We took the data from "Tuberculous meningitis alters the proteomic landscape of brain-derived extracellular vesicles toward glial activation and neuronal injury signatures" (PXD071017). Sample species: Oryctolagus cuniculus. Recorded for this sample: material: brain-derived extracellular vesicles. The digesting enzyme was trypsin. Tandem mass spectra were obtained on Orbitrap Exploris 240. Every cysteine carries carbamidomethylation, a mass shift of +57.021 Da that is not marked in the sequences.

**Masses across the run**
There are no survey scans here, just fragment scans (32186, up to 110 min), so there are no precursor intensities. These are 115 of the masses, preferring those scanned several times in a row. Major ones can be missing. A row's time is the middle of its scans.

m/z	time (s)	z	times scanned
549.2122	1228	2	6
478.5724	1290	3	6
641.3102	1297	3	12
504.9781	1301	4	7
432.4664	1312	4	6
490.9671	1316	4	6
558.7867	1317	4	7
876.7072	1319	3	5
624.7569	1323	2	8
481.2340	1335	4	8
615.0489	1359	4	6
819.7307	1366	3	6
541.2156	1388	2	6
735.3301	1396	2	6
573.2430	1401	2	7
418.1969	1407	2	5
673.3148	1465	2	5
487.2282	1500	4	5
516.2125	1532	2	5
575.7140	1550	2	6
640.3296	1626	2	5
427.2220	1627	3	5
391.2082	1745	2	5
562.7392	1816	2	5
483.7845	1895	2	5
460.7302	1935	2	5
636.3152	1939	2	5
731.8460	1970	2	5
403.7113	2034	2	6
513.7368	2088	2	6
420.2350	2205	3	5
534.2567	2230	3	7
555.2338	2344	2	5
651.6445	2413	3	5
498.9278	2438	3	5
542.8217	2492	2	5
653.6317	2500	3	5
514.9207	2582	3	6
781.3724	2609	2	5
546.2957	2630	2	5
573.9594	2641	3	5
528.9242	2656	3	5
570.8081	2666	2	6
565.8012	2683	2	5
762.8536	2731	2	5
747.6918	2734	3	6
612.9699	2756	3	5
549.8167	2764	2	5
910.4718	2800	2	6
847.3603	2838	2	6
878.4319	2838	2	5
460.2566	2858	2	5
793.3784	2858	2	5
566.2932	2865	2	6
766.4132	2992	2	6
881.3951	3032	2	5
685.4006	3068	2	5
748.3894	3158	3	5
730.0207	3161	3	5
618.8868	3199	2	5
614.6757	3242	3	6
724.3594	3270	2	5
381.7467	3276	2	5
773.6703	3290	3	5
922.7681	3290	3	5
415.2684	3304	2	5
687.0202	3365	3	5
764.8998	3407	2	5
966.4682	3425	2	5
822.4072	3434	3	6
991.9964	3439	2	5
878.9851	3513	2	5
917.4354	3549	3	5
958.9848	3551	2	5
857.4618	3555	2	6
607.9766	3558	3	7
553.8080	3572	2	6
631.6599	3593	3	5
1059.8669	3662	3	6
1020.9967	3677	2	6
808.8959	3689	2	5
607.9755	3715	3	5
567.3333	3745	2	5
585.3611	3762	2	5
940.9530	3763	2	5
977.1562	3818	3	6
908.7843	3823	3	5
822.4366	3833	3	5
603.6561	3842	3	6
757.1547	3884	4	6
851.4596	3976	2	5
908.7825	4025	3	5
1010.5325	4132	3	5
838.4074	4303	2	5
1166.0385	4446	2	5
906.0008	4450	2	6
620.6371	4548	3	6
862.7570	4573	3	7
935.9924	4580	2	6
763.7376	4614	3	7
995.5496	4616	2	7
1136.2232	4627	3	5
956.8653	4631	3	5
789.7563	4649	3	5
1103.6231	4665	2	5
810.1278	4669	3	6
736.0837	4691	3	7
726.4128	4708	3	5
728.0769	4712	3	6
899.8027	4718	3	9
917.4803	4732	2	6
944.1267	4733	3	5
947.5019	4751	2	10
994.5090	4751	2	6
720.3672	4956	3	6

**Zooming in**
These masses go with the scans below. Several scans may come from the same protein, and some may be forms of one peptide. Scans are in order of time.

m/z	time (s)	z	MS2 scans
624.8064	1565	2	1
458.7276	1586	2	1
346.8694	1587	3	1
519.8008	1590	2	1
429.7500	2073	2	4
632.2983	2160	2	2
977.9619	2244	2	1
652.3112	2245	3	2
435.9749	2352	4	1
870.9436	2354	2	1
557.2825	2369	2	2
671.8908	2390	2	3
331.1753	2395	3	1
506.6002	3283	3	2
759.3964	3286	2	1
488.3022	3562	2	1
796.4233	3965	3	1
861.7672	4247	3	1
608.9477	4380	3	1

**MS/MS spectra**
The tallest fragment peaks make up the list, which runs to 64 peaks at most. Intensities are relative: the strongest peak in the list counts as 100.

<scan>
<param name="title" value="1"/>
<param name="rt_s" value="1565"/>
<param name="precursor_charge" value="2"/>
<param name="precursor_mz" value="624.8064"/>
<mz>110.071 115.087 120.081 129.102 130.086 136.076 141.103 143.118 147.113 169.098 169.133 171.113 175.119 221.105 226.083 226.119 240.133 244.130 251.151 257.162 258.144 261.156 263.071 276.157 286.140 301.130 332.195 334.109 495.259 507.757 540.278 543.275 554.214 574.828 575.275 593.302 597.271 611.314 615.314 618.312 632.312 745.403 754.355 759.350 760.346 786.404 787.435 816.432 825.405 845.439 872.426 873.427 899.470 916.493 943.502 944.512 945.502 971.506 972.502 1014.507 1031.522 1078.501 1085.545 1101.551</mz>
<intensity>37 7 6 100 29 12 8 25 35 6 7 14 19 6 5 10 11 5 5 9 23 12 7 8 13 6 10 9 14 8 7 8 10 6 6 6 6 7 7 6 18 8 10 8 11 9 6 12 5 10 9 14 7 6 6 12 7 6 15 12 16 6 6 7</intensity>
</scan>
Plausible peptides:
- VADM[+15.9949]ALHYANK 0.99
Source protein: T-complex protein 1 subunit theta (CCT8, G1SHZ8)
Annotation: 147.113 y1 | 261.156 y2 | 332.195 y3 | 495.259 y4 | 632.312 y5 | 745.403 y6 | 816.432 y7 | 1078.501 y9 | 575.275 y10(2+) | 171.113 b2 | 286.140 b3 | 754.355 b7 | 129.102 y1-H2O | 130.086 y1-NH3 | 244.130 y2-NH3 | 899.470 y8-CH4SO | 1014.507 y9-CH4SO | 1085.545 y10-CH4SO | 543.275 y10-CH4SO(2+) | 143.118 a2 | 258.144 a3 | 334.109 int ADM[+15.9949] | 110.071 H immonium | 136.076 Y immonium

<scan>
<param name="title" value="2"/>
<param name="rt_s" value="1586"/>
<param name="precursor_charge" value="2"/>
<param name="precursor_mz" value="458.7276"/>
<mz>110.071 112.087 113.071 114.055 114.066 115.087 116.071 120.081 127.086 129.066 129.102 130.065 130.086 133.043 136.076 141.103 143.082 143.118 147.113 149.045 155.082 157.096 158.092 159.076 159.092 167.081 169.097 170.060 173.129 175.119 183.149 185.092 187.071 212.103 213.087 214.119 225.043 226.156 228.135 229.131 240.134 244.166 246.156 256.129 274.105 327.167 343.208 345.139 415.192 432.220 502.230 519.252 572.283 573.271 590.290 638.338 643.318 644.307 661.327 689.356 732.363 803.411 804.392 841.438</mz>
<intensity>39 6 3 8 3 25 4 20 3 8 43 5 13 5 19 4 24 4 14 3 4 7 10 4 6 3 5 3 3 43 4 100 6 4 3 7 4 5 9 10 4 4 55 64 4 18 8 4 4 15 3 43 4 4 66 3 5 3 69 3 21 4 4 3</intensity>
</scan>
Plausible peptides:
- [+42.0106]-AAAAASGEAR 0.99
Source protein: Dihydropteridine reductase (A0A0D3RIY6)
Annotation: 175.119 y1 | 246.156 y2 | 432.220 y4 | 519.252 y5 | 590.290 y6 | 661.327 y7 | 732.363 y8 | 114.055 b1 | 185.092 b2 | 256.129 b3 | 327.167 b4 | 158.092 y1-NH3 | 229.131 y2-NH3 | 415.192 y4-NH3 | 502.230 y5-NH3 | 572.283 y6-H2O | 643.318 y7-H2O | 167.081 b2-H2O | 157.096 a2 | 228.135 a3 | 115.087 int AA-CO | 143.082 int AA | 159.076 int AS | 187.071 int GE | 214.119 int AAA | 274.105 int SGE | 345.139 int ASGE | 112.087 R-NH3 immonium

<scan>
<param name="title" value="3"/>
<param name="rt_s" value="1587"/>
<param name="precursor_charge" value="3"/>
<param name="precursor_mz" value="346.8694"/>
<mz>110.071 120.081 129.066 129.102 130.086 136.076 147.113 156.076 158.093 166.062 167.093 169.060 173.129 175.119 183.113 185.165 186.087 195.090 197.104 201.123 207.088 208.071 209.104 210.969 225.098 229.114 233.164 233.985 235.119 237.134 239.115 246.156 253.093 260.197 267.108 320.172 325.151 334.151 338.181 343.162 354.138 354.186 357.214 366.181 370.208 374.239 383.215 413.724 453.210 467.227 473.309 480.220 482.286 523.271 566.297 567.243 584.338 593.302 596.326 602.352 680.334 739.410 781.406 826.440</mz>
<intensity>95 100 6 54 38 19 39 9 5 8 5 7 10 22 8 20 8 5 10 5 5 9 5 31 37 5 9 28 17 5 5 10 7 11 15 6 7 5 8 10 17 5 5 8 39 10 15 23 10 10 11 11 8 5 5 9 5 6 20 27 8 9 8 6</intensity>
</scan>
Plausible peptides:
- VLSHEVNLK 0.99
Source protein: Fibrinogen A-alpha chain (O97644)
Annotation: 147.113 y1 | 260.197 y2 | 374.239 y3 | 473.309 y4 | 602.352 y5 | 739.410 y6 | 370.208 y6(2+) | 826.440 y7 | 413.724 y7(2+) | 566.297 b5 | 129.102 y1-H2O | 130.086 y1-NH3 | 357.214 y3-NH3 | 584.338 y5-H2O | 185.165 a2 | 320.172 int LSH-H2O | 325.151 int EVN-H2O | 338.181 int LSH | 343.162 int EVN | 354.138 int SHE | 453.210 int SHEV | 467.227 int LSHE | 480.220 int HEVN | 110.071 H immonium
Another precursor seems to contribute: FLGQNVHAR, charge 3, m/z 347.86; its peaks: 175.119 y1 | 246.156 y2 | 383.215 y3 | 482.286 y4 | 596.326 y5 | 781.406 y7

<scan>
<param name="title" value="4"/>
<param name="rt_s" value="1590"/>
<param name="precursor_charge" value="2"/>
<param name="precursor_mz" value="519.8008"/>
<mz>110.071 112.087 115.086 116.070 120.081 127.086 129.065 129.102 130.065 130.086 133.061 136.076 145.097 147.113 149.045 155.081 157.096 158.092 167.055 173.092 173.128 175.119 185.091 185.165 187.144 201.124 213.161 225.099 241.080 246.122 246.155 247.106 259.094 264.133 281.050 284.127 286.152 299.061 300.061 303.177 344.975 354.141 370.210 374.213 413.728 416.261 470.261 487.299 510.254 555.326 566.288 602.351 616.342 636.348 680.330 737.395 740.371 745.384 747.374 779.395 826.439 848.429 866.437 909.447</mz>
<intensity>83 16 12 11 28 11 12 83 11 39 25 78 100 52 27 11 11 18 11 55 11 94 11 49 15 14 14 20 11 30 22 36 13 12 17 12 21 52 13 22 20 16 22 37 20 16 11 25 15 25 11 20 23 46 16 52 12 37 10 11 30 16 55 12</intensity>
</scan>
The same neutral mass as scan 3, in a different charge state and at about the same time. Recurring here: scan 3's b5, y1, y5, y6(2+), y7 and y7(2+).
Plausible peptides:
- VLSHEVNLK 0.99
Source protein: Fibrinogen A-alpha chain (O97644)
Annotation: 147.113 y1 | 602.351 y5 | 370.210 y6(2+) | 826.439 y7 | 413.728 y7(2+) | 470.261 y8(2+) | 213.161 b2 | 566.288 b5 | 779.395 b7 | 129.102 y1-H2O | 130.086 y1-NH3 | 185.165 a2 | 354.141 int SHE | 110.071 H immonium

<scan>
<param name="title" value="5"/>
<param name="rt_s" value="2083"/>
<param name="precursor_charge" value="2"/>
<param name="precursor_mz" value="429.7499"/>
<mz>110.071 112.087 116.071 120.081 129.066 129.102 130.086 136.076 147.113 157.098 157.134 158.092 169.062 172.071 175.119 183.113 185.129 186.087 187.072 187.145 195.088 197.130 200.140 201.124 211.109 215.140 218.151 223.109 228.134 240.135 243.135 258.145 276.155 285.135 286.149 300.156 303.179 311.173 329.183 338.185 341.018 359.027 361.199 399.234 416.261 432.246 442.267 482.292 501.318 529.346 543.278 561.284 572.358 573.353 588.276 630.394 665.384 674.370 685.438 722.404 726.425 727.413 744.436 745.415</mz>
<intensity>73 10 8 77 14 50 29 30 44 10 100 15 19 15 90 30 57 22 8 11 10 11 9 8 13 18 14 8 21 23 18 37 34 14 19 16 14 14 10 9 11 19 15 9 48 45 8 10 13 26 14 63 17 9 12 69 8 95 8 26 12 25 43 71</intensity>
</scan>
Plausible peptides:
- LALEGVEK 0.99
Source protein: Microtubule-associated protein RP/EB family member 2 (MAPRE2, G1SKE0)
Annotation: 147.113 y1 | 276.155 y2 | 432.246 y4 | 561.284 y5 | 674.370 y6 | 745.415 y7 | 185.129 b2 | 129.102 y1-H2O | 130.086 y1-NH3 | 258.145 y2-H2O | 543.278 y5-H2O | 157.134 a2 | 300.156 int LEG
Another precursor seems to contribute: LNTLLQR, charge 2, m/z 429.26; its peaks: 175.119 y1 | 228.134 b2 | 303.179 y2 | 329.183 b3 | 416.261 y3 | 442.267 b4 | 529.346 y4 | 630.394 y5 | 744.436 y6

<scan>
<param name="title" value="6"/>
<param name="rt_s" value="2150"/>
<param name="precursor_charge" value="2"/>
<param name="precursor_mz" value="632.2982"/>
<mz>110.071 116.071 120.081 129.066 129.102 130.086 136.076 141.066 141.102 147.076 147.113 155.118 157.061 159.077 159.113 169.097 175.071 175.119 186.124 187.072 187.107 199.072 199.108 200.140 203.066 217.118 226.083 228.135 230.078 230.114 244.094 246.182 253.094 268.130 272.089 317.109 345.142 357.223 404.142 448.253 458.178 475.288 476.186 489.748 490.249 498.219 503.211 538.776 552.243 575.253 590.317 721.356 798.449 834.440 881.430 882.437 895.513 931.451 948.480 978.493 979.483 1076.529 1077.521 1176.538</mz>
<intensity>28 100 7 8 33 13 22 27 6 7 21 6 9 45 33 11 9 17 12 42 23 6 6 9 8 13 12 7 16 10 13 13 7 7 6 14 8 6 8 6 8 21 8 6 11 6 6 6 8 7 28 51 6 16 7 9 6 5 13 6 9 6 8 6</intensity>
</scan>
Plausible peptides:
- GEENLMDTQVK 0.99
Source protein: T-complex protein 1 subunit theta (CCT8, G1SHZ8)
Annotation: 147.113 y1 | 246.182 y2 | 475.288 y4 | 590.317 y5 | 721.356 y6 | 834.440 y7 | 948.480 y8 | 1077.521 y9 | 187.072 b2 | 129.102 y1-H2O | 130.086 y1-NH3 | 931.451 y8-NH3 | 159.077 a2 | 345.142 int DTQ

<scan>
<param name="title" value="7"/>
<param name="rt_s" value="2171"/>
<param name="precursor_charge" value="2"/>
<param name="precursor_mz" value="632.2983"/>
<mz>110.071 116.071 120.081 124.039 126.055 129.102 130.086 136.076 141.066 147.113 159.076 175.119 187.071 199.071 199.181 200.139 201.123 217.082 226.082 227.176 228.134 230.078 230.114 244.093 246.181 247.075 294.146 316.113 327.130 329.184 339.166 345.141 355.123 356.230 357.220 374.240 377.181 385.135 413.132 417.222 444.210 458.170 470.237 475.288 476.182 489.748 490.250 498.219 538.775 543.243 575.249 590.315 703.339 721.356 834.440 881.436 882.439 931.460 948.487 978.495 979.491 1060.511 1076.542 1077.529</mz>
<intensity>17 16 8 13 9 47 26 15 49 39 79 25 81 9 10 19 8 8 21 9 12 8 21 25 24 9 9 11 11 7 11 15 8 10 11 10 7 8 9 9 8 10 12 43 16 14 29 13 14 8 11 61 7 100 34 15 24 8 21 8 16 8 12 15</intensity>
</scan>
Same precursor as scan 6 and at about the same time. Recurring here: that scan's y1, y2, y4, y5, y6, y7, y8 and y9.
Plausible peptides:
- GEENLMDTQVK 0.99
Source protein: T-complex protein 1 subunit theta (CCT8, G1SHZ8)
Annotation: 147.113 y1 | 246.181 y2 | 374.240 y3 | 475.288 y4 | 590.315 y5 | 721.356 y6 | 834.440 y7 | 948.487 y8 | 1077.529 y9 | 187.071 b2 | 316.113 b3 | 543.243 b5 | 129.102 y1-H2O | 130.086 y1-NH3 | 356.230 y3-H2O | 703.339 y6-H2O | 931.460 y8-NH3 | 413.132 b4-NH3 | 159.076 a2 | 199.071 int DT-H2O | 200.139 int NL-CO | 217.082 int DT | 226.082 int EN-H2O | 228.134 int NL | 230.114 int TQ | 244.093 int EN | 247.075 int MD | 327.130 int DTQ-H2O | 329.184 int TQV | 345.141 int DTQ | 444.210 int DTQV | 476.182 int MDTQ

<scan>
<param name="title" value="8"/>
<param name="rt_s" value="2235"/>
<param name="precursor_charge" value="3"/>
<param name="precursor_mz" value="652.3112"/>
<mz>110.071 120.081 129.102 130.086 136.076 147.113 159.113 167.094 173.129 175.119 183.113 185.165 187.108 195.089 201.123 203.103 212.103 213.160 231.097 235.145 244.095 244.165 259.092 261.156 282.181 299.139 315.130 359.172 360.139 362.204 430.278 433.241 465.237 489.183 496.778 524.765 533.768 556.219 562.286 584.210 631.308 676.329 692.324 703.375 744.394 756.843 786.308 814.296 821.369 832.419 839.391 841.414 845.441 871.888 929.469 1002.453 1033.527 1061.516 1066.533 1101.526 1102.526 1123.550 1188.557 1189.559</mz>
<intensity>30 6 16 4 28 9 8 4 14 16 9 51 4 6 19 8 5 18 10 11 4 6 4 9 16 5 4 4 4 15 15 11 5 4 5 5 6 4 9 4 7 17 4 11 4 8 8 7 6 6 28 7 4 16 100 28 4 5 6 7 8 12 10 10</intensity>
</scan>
Plausible peptides:
- VLTEEEMGHPETGDAIAR 0.99
Source protein: Farnesyl pyrophosphate synthase (FDPS, A0A5F9CTH8)
Annotation: 175.119 y1 | 430.278 y4 | 703.375 y7 | 832.419 y8 | 929.469 y9 | 465.237 y9(2+) | 1066.533 y10 | 533.768 y10(2+) | 1123.550 y11 | 692.324 y13(2+) | 756.843 y14(2+) | 821.369 y15(2+) | 871.888 y16(2+) | 213.160 b2 | 524.765 y10-H2O(2+) | 185.165 a2 | 167.094 int GH-CO | 195.089 int GH | 203.103 int TE-CO | 231.097 int TE | 244.095 int GDA | 259.092 int EE | 360.139 int TEE | 489.183 int TEEE | 110.071 H immonium
Another precursor seems to contribute: ISVYYNEATGGK, charge 2, m/z 651.32; its peaks: 147.113 y1 | 201.123 b2 | 261.156 y3 | 362.204 y4 | 433.241 y5 | 562.286 y6 | 676.329 y7 | 839.391 y8 | 1002.453 y9 | 1101.526 y10 | 1188.557 y11

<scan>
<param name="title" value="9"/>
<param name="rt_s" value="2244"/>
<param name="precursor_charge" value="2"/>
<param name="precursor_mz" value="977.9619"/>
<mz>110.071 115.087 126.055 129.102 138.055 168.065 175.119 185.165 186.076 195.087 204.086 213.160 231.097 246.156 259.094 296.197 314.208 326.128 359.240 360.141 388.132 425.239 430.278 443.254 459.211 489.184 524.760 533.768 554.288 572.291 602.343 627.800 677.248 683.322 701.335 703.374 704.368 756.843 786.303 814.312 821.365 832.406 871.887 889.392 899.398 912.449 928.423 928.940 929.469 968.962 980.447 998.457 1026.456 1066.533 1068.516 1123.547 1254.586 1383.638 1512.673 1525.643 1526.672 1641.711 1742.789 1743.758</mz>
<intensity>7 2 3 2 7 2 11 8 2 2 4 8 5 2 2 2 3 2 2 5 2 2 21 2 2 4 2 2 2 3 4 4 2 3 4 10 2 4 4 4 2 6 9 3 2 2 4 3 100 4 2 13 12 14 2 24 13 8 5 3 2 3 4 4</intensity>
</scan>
Same neutral mass as scan 8, at another charge and at about the same time. Recurring here: that scan's y8, y9, y10, y10(2+), y11, y14(2+), y15(2+) and y16(2+).
Plausible peptides:
- VLTEEEMGHPETGDAIAR 0.99
Source protein: Farnesyl pyrophosphate synthase (FDPS, A0A5F9CTH8)
Annotation: 175.119 y1 | 246.156 y2 | 359.240 y3 | 430.278 y4 | 703.374 y7 | 832.406 y8 | 929.469 y9 | 1066.533 y10 | 533.768 y10(2+) | 1123.547 y11 | 1254.586 y12 | 627.800 y12(2+) | 1383.638 y13 | 1512.673 y14 | 756.843 y14(2+) | 1641.711 y15 | 821.365 y15(2+) | 1742.789 y16 | 871.887 y16(2+) | 928.423 y17(2+) | 213.160 b2 | 314.208 b3 | 443.254 b4 | 572.291 b5 | 701.335 b6 | 889.392 b8 | 1026.456 b9 | 1525.643 b14 | 912.449 y9-NH3 | 524.760 y10-H2O(2+) | 296.197 b3-H2O | 425.239 b4-H2O | 554.288 b5-H2O | 683.322 b6-H2O | 185.165 a2 | 998.457 a9 | 968.962 p-H2O(2+) | 195.087 int GH | 231.097 int TE | 259.094 int EE | 326.128 int MGH | 360.141 int TEE | 489.184 int TEEE | 110.071 H immonium

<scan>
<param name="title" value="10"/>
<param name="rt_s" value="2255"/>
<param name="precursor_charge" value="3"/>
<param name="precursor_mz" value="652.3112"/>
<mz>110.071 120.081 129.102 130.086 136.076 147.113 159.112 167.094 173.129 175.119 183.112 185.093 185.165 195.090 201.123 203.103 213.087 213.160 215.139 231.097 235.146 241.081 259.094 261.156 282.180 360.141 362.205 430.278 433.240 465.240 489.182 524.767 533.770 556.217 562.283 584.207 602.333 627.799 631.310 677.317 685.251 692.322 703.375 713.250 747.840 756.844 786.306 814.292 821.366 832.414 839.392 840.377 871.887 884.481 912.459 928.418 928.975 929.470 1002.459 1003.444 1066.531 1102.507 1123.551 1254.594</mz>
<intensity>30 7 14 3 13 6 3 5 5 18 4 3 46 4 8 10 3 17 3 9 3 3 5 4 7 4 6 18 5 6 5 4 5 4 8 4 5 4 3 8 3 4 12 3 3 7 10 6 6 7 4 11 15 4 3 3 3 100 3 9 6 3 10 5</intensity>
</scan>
The same precursor as scan 8 and at about the same time. The peaks in common include that scan's y9(2+), y10, y10(2+), y11, y13(2+), y14(2+), y15(2+) and y16(2+).
Plausible peptides:
- VLTEEEMGHPETGDAIAR 0.99
Source protein: Farnesyl pyrophosphate synthase (FDPS, A0A5F9CTH8)
Annotation: 175.119 y1 | 430.278 y4 | 602.333 y6 | 703.375 y7 | 832.414 y8 | 929.470 y9 | 465.240 y9(2+) | 1066.531 y10 | 533.770 y10(2+) | 1123.551 y11 | 562.283 y11(2+) | 1254.594 y12 | 627.799 y12(2+) | 692.322 y13(2+) | 756.844 y14(2+) | 821.366 y15(2+) | 871.887 y16(2+) | 213.160 b2 | 524.767 y10-H2O(2+) | 747.840 y14-H2O(2+) | 185.165 a2 | 167.094 int GH-CO | 195.090 int GH | 203.103 int TE-CO | 213.087 int TE-H2O | 215.139 int LT | 231.097 int TE | 241.081 int EE-H2O | 259.094 int EE | 360.141 int TEE | 489.182 int TEEE | 110.071 H immonium
Another precursor seems to contribute: ISVYYNEATGGK, charge 2, m/z 651.32; its peaks: 147.113 y1 | 201.123 b2 | 261.156 y3 | 362.205 y4 | 433.240 y5 | 839.392 y8 | 1002.459 y9

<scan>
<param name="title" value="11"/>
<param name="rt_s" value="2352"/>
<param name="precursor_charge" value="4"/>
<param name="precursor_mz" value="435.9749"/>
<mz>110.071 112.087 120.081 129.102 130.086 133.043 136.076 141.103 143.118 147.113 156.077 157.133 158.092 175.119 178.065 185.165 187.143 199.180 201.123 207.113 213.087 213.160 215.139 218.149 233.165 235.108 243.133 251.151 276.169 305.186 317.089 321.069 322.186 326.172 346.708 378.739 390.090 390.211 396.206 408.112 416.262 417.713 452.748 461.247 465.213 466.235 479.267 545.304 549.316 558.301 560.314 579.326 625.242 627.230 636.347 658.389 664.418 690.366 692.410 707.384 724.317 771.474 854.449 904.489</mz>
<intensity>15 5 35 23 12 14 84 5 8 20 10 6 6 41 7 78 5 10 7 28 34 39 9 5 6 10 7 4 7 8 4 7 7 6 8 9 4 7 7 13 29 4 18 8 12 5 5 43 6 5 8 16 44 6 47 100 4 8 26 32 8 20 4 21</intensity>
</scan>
Plausible peptides:
- KAHEILPDLVCCSAK 0.99
Source protein: T-complex protein 1 subunit theta (CCT8, G1SHZ8)
Annotation: 147.113 y1 | 218.149 y2 | 305.186 y3 | 465.213 y4 | 625.242 y5 | 724.317 y6 | 579.326 b5 | 692.410 b6 | 346.708 b6(2+) | 904.489 b8 | 452.748 b8(2+) | 129.102 y1-H2O | 130.086 y1-NH3 | 201.123 y2-NH3 | 664.418 a6 | 326.172 int LPD | 110.071 H immonium | 133.043 C(cam) immonium

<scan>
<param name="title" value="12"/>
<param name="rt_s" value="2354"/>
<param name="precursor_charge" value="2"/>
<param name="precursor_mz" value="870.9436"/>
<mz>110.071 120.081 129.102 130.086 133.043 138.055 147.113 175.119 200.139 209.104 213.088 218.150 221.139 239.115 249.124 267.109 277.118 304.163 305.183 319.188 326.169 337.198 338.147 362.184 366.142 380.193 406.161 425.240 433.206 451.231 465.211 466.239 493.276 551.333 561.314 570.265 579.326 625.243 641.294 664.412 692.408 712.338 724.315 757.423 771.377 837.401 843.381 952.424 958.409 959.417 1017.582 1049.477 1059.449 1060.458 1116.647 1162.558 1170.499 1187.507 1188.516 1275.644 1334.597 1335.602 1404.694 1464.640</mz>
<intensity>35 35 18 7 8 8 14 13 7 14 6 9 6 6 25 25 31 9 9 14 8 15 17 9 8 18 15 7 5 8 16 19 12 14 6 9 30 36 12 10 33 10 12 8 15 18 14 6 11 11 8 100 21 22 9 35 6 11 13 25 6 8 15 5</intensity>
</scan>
Same neutral mass as scan 11, in a different charge state and at about the same time. The peaks in common include that scan's b5, b6, y1, y2, y3, y4, y5 and y6.
Plausible peptides:
- KAHEILPDLVCCSAK 0.99
Source protein: T-complex protein 1 subunit theta (CCT8, G1SHZ8)
Annotation: 147.113 y1 | 218.150 y2 | 305.183 y3 | 465.211 y4 | 625.243 y5 | 724.315 y6 | 837.401 y7 | 952.424 y8 | 1049.477 y9 | 1162.558 y10 | 1275.644 y11 | 1404.694 y12 | 771.377 y13(2+) | 200.139 b2 | 337.198 b3 | 466.239 b4 | 579.326 b5 | 692.408 b6 | 1017.582 b9 | 1116.647 b10 | 129.102 y1-H2O | 130.086 y1-NH3 | 319.188 b3-H2O | 561.314 b5-H2O | 551.333 a5 | 664.412 a6 | 209.104 int AH | 213.088 int PD | 239.115 int HE-CO | 267.109 int HE | 326.169 int LPD | 338.147 int AHE | 362.184 int HEI-H2O | 380.193 int HEI | 425.240 int PDLV | 451.231 int AHEI | 493.276 int HEIL | 110.071 H immonium | 133.043 C(cam) immonium
Another precursor seems to contribute: FEEFQTDMAAHEER, charge 2, m/z 870.37; its peaks: 175.119 y1 | 277.118 b2 | 304.163 y2 | 406.161 b3 | 433.206 y3 | 570.265 y4 | 712.338 y6 | 843.381 y7 | 958.409 y8 | 1059.449 y9 | 1187.507 y10

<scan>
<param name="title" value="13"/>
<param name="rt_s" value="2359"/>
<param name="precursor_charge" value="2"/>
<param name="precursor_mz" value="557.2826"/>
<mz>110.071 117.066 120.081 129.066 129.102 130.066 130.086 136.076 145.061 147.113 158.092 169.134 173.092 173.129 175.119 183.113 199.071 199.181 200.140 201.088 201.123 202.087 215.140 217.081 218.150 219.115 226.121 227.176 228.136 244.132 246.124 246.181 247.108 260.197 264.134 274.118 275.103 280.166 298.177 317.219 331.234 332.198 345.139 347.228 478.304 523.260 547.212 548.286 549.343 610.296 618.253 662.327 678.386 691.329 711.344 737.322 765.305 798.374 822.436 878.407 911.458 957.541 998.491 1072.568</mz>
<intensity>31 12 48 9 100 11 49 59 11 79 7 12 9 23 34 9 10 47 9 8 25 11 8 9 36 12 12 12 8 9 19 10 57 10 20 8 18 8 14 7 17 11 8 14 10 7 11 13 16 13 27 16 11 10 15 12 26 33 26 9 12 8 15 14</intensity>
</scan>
Plausible peptides:
- QYGSEAFLAK 0.99
Source protein: T-complex protein 1 subunit theta (CCT8, G1SHZ8)
Annotation: 147.113 y1 | 218.150 y2 | 331.234 y3 | 478.304 y4 | 549.343 y5 | 678.386 y6 | 822.436 y8 | 129.102 y1-H2O | 130.086 y1-NH3 | 200.140 y2-H2O | 201.123 y2-NH3 | 274.118 b2-H2O | 275.103 b2-NH3 | 547.212 b5-H2O | 618.253 b6-H2O | 878.407 b8-H2O | 264.134 a2 | 117.066 int GS-CO | 145.061 int GS | 173.092 int EA-CO | 199.071 int SE-H2O | 201.088 int EA | 217.081 int SE | 219.115 int AF | 332.198 int AFL | 345.139 int GSEA | 120.081 F immonium | 136.076 Y immonium

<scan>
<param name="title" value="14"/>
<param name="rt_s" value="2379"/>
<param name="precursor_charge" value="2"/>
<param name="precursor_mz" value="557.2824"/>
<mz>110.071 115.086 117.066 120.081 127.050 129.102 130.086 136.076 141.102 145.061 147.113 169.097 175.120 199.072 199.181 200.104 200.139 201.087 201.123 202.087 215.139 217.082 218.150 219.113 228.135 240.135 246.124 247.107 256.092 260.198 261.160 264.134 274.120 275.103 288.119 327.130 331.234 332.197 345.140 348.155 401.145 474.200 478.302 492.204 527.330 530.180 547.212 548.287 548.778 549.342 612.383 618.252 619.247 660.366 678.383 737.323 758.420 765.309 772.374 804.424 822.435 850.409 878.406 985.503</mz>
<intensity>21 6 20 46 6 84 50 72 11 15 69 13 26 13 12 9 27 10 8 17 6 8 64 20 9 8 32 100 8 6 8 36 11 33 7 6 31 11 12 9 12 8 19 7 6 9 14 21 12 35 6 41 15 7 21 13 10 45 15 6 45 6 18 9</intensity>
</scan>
Same precursor as scan 13 and at about the same time. Recurring here: scan 13's y1, y2, y3, y4, y5, y6 and y8.
Plausible peptides:
- QYGSEAFLAK 0.99
Source protein: T-complex protein 1 subunit theta (CCT8, G1SHZ8)
Annotation: 147.113 y1 | 218.150 y2 | 331.234 y3 | 478.302 y4 | 549.342 y5 | 678.383 y6 | 822.435 y8 | 985.503 y9 | 129.102 y1-H2O | 130.086 y1-NH3 | 200.139 y2-H2O | 201.123 y2-NH3 | 660.366 y6-H2O | 804.424 y8-H2O | 274.120 b2-H2O | 275.103 b2-NH3 | 547.212 b5-H2O | 618.252 b6-H2O | 878.406 b8-H2O | 264.134 a2 | 117.066 int GS-CO | 127.050 int GS-H2O | 145.061 int GS | 199.072 int SE-H2O | 201.087 int EA | 217.082 int SE | 219.113 int AF | 261.160 int FL | 288.119 int SEA | 332.197 int AFL | 345.140 int GSEA | 348.155 int EAF | 120.081 F immonium | 136.076 Y immonium

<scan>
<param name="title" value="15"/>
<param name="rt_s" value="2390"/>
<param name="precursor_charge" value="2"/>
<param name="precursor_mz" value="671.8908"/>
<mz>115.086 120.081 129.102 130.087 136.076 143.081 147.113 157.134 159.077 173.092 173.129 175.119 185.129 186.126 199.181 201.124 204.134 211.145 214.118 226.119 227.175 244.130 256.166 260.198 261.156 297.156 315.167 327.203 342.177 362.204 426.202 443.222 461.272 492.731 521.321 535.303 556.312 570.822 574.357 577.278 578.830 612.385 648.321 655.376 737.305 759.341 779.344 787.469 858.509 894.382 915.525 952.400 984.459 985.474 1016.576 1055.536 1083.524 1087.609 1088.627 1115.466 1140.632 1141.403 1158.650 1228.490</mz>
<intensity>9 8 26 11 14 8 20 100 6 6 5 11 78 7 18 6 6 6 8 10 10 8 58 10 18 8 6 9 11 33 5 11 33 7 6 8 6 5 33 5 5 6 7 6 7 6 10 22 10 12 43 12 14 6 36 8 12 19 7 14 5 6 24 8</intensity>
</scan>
Plausible peptides:
- AIAATGANVIVTGGK 0.99
Source protein: T-complex protein 1 subunit theta (CCT8, G1SHZ8)
Annotation: 147.113 y1 | 204.134 y2 | 261.156 y3 | 362.204 y4 | 461.272 y5 | 574.357 y6 | 787.469 y8 | 858.509 y9 | 915.525 y10 | 1016.576 y11 | 1087.609 y12 | 1158.650 y13 | 185.129 b2 | 256.166 b3 | 327.203 b4 | 556.312 b7 | 129.102 y1-H2O | 130.087 y1-NH3 | 244.130 y3-NH3 | 535.303 y12-H2O(2+) | 1140.632 y13-H2O | 570.822 y13-H2O(2+) | 157.134 a2 | 115.086 int AA-CO | 143.081 int AA | 159.077 int TG | 173.092 int AT | 173.129 int VT-CO | 201.124 int VT | 214.118 int NV | 315.167 int VTGG | 342.177 int GANV
Another precursor seems to contribute: ILYSQCGDVMR, charge 2, m/z 671.31; its peaks: 175.119 y1 | 227.175 b2 | 577.278 y5 | 737.305 y6 | 952.400 y8 | 1115.466 y9

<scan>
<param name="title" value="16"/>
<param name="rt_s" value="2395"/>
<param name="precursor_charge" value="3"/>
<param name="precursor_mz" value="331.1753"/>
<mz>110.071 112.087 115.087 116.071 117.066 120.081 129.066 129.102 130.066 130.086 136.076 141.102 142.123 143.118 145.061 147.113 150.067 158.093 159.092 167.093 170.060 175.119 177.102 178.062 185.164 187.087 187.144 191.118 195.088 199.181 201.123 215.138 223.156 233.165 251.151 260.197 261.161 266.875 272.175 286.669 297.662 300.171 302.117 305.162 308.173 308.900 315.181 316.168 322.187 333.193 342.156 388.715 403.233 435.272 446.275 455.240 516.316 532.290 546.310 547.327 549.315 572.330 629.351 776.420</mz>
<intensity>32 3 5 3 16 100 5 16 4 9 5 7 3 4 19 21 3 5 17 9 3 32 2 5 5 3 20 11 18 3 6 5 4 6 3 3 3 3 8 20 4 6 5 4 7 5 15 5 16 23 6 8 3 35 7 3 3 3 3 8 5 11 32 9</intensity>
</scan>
Plausible peptides:
- SGAFGHLFR 0.90
Annotation: 175.119 y1 | 322.187 y2 | 435.272 y3 | 572.330 y4 | 286.669 y4(2+) | 629.351 y5 | 315.181 y5(2+) | 776.420 y6 | 388.715 y6(2+) | 145.061 b2 | 158.093 y1-NH3 | 305.162 y2-NH3 | 117.066 a2 | 129.066 int GA | 167.093 int GH-CO | 195.088 int GH | 223.156 int HL-CO | 233.165 int LF-CO | 251.151 int HL | 261.161 int LF | 308.173 int GHL | 342.156 int FGH | 455.240 int FGHL | 110.071 H immonium | 112.087 R-NH3 immonium | 120.081 F immonium

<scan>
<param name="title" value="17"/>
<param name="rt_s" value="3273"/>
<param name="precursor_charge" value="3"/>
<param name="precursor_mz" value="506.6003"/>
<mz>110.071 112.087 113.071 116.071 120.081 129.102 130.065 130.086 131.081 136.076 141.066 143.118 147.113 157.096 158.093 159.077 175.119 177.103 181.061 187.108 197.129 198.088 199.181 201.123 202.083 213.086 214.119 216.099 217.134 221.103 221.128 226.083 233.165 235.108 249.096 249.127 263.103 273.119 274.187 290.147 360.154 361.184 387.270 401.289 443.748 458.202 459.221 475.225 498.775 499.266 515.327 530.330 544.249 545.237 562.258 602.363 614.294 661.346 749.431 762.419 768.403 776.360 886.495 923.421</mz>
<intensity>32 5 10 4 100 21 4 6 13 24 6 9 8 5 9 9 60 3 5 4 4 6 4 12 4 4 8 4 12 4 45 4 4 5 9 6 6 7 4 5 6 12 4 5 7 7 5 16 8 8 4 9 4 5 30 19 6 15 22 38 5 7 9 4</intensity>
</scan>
Plausible peptides:
- QDFIQHFSQIVR 0.99
Source protein: Farnesyl pyrophosphate synthase (FDPS, A0A5F9CTH8)
Annotation: 175.119 y1 | 274.187 y2 | 387.270 y3 | 515.327 y4 | 602.363 y5 | 749.431 y6 | 886.495 y7 | 443.748 y7(2+) | 158.093 y1-NH3 | 498.775 y8-H2O(2+) | 499.266 y8-NH3(2+) | 226.083 b2-H2O | 614.294 b5-H2O | 216.099 a2 | 235.108 int FS | 263.103 int DF | 110.071 H immonium | 112.087 R-NH3 immonium | 120.081 F immonium

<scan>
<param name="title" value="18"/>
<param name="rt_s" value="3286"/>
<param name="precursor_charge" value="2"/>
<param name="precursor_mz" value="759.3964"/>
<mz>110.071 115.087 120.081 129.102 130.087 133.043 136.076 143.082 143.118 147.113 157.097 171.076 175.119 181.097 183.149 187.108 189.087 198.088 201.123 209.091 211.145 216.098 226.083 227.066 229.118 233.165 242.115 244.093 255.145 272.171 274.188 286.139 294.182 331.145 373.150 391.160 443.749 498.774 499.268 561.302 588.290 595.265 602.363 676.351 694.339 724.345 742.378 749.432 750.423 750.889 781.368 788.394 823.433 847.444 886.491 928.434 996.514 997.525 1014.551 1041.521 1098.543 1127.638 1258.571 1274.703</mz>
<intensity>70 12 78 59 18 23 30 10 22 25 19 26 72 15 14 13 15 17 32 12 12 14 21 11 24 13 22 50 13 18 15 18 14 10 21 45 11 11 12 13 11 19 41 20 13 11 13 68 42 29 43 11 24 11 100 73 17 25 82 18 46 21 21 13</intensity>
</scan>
The same neutral mass as scan 17, at another charge and at about the same time. Recurring here: scan 17's y1, y2, y5, y6, y7 and y7(2+).
Plausible peptides:
- QDFIQHFSQIVR 0.99
Source protein: Farnesyl pyrophosphate synthase (FDPS, A0A5F9CTH8)
Annotation: 175.119 y1 | 274.188 y2 | 602.363 y5 | 749.432 y6 | 886.491 y7 | 443.749 y7(2+) | 1014.551 y8 | 1127.638 y9 | 1274.703 y10 | 244.093 b2 | 391.160 b3 | 997.525 y8-NH3 | 498.774 y8-H2O(2+) | 499.268 y8-NH3(2+) | 226.083 b2-H2O | 227.066 b2-NH3 | 373.150 b3-H2O | 216.098 a2 | 750.889 p-NH3(2+) | 110.071 H immonium | 120.081 F immonium

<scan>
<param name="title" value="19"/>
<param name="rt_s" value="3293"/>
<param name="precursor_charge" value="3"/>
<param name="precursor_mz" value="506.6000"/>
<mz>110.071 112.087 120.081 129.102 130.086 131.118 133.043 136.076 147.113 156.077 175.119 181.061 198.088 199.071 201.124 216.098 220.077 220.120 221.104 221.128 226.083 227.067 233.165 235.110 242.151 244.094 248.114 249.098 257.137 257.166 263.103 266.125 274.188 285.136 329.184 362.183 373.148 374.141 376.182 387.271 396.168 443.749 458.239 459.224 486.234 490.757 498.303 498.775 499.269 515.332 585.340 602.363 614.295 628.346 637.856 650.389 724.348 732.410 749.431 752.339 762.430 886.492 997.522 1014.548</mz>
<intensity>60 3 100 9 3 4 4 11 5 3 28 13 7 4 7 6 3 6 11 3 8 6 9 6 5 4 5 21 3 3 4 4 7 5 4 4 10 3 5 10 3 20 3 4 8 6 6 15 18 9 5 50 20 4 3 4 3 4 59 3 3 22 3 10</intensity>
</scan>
Same neutral mass as scan 18, at another charge and at about the same time. Recurring here: that scan's b2, y1, y2, y5, y6, y7, y7(2+) and y8.
Plausible peptides:
- QDFIQHFSQIVR 0.99
Source protein: Farnesyl pyrophosphate synthase (FDPS, A0A5F9CTH8)
Annotation: 175.119 y1 | 274.188 y2 | 387.271 y3 | 515.332 y4 | 602.363 y5 | 749.431 y6 | 886.492 y7 | 443.749 y7(2+) | 1014.548 y8 | 637.856 y10(2+) | 244.094 b2 | 498.303 y4-NH3 | 585.340 y5-NH3 | 732.410 y6-NH3 | 997.522 y8-NH3 | 498.775 y8-H2O(2+) | 499.269 y8-NH3(2+) | 226.083 b2-H2O | 227.067 b2-NH3 | 373.148 b3-H2O | 486.234 b4-H2O | 614.295 b5-H2O | 752.339 b6-NH3 | 376.182 b6-H2O(2+) | 216.098 a2 | 235.110 int FS | 242.151 int IQ | 263.103 int DF | 266.125 int QH | 285.136 int HF | 329.184 int SQI | 110.071 H immonium | 112.087 R-NH3 immonium | 120.081 F immonium

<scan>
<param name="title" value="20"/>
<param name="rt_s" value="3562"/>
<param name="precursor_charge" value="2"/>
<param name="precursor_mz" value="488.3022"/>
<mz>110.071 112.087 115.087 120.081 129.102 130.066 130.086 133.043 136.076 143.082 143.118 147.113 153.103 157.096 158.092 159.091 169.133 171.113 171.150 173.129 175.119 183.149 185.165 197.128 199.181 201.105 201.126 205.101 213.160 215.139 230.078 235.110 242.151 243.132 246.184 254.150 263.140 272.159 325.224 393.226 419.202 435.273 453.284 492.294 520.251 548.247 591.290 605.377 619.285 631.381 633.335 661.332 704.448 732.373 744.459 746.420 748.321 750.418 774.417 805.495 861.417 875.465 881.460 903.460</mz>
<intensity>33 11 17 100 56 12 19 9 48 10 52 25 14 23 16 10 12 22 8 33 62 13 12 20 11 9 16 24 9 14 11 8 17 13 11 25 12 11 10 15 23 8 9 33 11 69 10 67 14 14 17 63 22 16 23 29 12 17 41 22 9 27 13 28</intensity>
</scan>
Plausible peptides:
- GLTVLVAFR 0.99
Source protein: Farnesyl pyrophosphate synthase (FDPS, A0A5F9CTH8)
Annotation: 175.119 y1 | 393.226 y3 | 492.294 y4 | 605.377 y5 | 704.448 y6 | 805.495 y7 | 171.113 b2 | 272.159 b3 | 158.092 y1-NH3 | 153.103 b2-H2O | 254.150 b3-H2O | 143.118 a2 | 112.087 R-NH3 immonium | 120.081 F immonium

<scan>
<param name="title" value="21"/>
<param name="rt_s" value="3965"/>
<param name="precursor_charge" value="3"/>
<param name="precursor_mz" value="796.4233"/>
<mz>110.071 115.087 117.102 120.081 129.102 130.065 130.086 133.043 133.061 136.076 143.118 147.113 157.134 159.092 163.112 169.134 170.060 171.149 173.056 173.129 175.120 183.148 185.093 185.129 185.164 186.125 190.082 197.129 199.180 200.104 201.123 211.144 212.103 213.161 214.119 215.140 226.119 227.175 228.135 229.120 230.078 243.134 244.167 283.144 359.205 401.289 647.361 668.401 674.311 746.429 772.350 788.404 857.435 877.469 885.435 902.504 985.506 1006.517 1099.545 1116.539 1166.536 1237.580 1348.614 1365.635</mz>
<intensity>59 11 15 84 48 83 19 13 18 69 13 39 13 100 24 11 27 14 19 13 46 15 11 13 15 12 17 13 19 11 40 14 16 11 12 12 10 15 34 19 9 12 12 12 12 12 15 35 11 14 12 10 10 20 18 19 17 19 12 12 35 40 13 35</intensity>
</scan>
Plausible peptides: no confident match
Several fragments fit a peptide of similar m/z: VQQACEMVMDILR, charge 2, m/z 796.88; its peaks: 175.120 y1 | 228.135 b2 | 401.289 y3 | 877.469 y7 | 1166.536 y9 | 1237.580 y10 | 1365.635 y11

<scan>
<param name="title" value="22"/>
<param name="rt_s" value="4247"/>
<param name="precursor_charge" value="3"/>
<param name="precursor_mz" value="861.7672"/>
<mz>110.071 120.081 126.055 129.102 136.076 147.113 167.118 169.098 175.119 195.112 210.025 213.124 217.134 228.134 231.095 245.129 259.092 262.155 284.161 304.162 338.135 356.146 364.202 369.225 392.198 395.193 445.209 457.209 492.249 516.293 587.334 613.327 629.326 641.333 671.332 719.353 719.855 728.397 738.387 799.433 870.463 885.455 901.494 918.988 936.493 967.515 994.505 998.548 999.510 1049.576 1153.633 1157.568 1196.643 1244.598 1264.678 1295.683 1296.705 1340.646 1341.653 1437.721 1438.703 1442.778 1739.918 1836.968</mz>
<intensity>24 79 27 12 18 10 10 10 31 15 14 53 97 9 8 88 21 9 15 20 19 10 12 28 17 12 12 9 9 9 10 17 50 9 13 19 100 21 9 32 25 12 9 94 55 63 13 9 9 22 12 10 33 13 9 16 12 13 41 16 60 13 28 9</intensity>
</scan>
Plausible peptides:
- EEPFFPPPAEFVFIHAVPVEER 0.99
Source protein: Heterogeneous nuclear ribonucleoprotein U-like protein 2 (HNRNPUL2, G1SXA5)
Annotation: 175.119 y1 | 304.162 y2 | 629.326 y5 | 728.397 y6 | 799.433 y7 | 936.493 y8 | 1049.576 y9 | 1196.643 y10 | 1442.778 y12 | 1739.918 y15 | 870.463 y15(2+) | 1836.968 y16 | 918.988 y16(2+) | 967.515 y17(2+) | 259.092 b2 | 356.146 b3 | 338.135 b3-H2O | 231.095 a2 | 167.118 int PP-CO | 169.098 int PA | 195.112 int PP | 217.134 int PF-CO | 245.129 int PF | 392.198 int PFF | 395.193 int PPAE | 445.209 int PAEF | 492.249 int PPPAE | 641.333 int PPAEFV | 110.071 H immonium | 120.081 F immonium

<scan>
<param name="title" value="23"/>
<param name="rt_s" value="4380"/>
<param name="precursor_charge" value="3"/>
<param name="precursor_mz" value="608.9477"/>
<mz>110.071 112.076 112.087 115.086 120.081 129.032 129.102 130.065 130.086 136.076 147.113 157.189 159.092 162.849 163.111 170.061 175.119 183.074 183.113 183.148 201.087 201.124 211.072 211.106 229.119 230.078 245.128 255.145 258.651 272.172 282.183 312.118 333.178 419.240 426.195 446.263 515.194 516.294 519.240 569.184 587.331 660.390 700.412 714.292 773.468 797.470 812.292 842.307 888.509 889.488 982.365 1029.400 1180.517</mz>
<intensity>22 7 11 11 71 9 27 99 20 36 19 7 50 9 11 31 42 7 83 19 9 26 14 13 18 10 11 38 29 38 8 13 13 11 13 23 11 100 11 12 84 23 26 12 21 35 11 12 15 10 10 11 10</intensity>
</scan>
Plausible peptides: unassigned

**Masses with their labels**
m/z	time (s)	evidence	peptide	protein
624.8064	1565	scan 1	VADM[+15.9949]ALHYANK	CCT8
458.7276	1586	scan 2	[+42.0106]-AAAAASGEAR	Dihydropteridine reductase (A0A0D3RIY6)
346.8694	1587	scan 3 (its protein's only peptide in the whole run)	VLSHEVNLK	Fibrinogen A-alpha chain (O97644) (rests on one peptide)
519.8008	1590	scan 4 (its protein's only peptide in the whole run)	VLSHEVNLK	Fibrinogen A-alpha chain (O97644) (rests on one peptide)
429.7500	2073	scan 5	LALEGVEK	MAPRE2
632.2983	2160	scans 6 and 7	GEENLMDTQVK	CCT8
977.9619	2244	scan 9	VLTEEEMGHPETGDAIAR	FDPS
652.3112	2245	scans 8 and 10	VLTEEEMGHPETGDAIAR	FDPS
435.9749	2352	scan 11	KAHEILPDLVCCSAK	CCT8
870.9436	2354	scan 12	KAHEILPDLVCCSAK	CCT8
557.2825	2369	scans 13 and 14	QYGSEAFLAK	CCT8
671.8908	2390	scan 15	AIAATGANVIVTGGK	CCT8
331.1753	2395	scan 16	SGAFGHLFR	-
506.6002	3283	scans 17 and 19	QDFIQHFSQIVR	FDPS
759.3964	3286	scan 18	QDFIQHFSQIVR	FDPS
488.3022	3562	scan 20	GLTVLVAFR	FDPS
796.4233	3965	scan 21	unassigned	-
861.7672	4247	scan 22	EEPFFPPPAEFVFIHAVPVEER	HNRNPUL2
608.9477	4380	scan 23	unassigned	-

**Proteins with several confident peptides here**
- Scans 1, 6, 7, 11, 12, 13, 14 and 15: 5 peptides of T-complex protein 1 subunit theta (CCT8, G1SHZ8). These scans cover residues 138-152, 172-181 and 271-307 of its 556 residues.
- Scans 8, 9, 10, 17, 18, 19 and 20: 3 peptides of Farnesyl pyrophosphate synthase (FDPS, A0A5F9CTH8). These scans cover residues 67-96 and 113-121 of its 558 residues.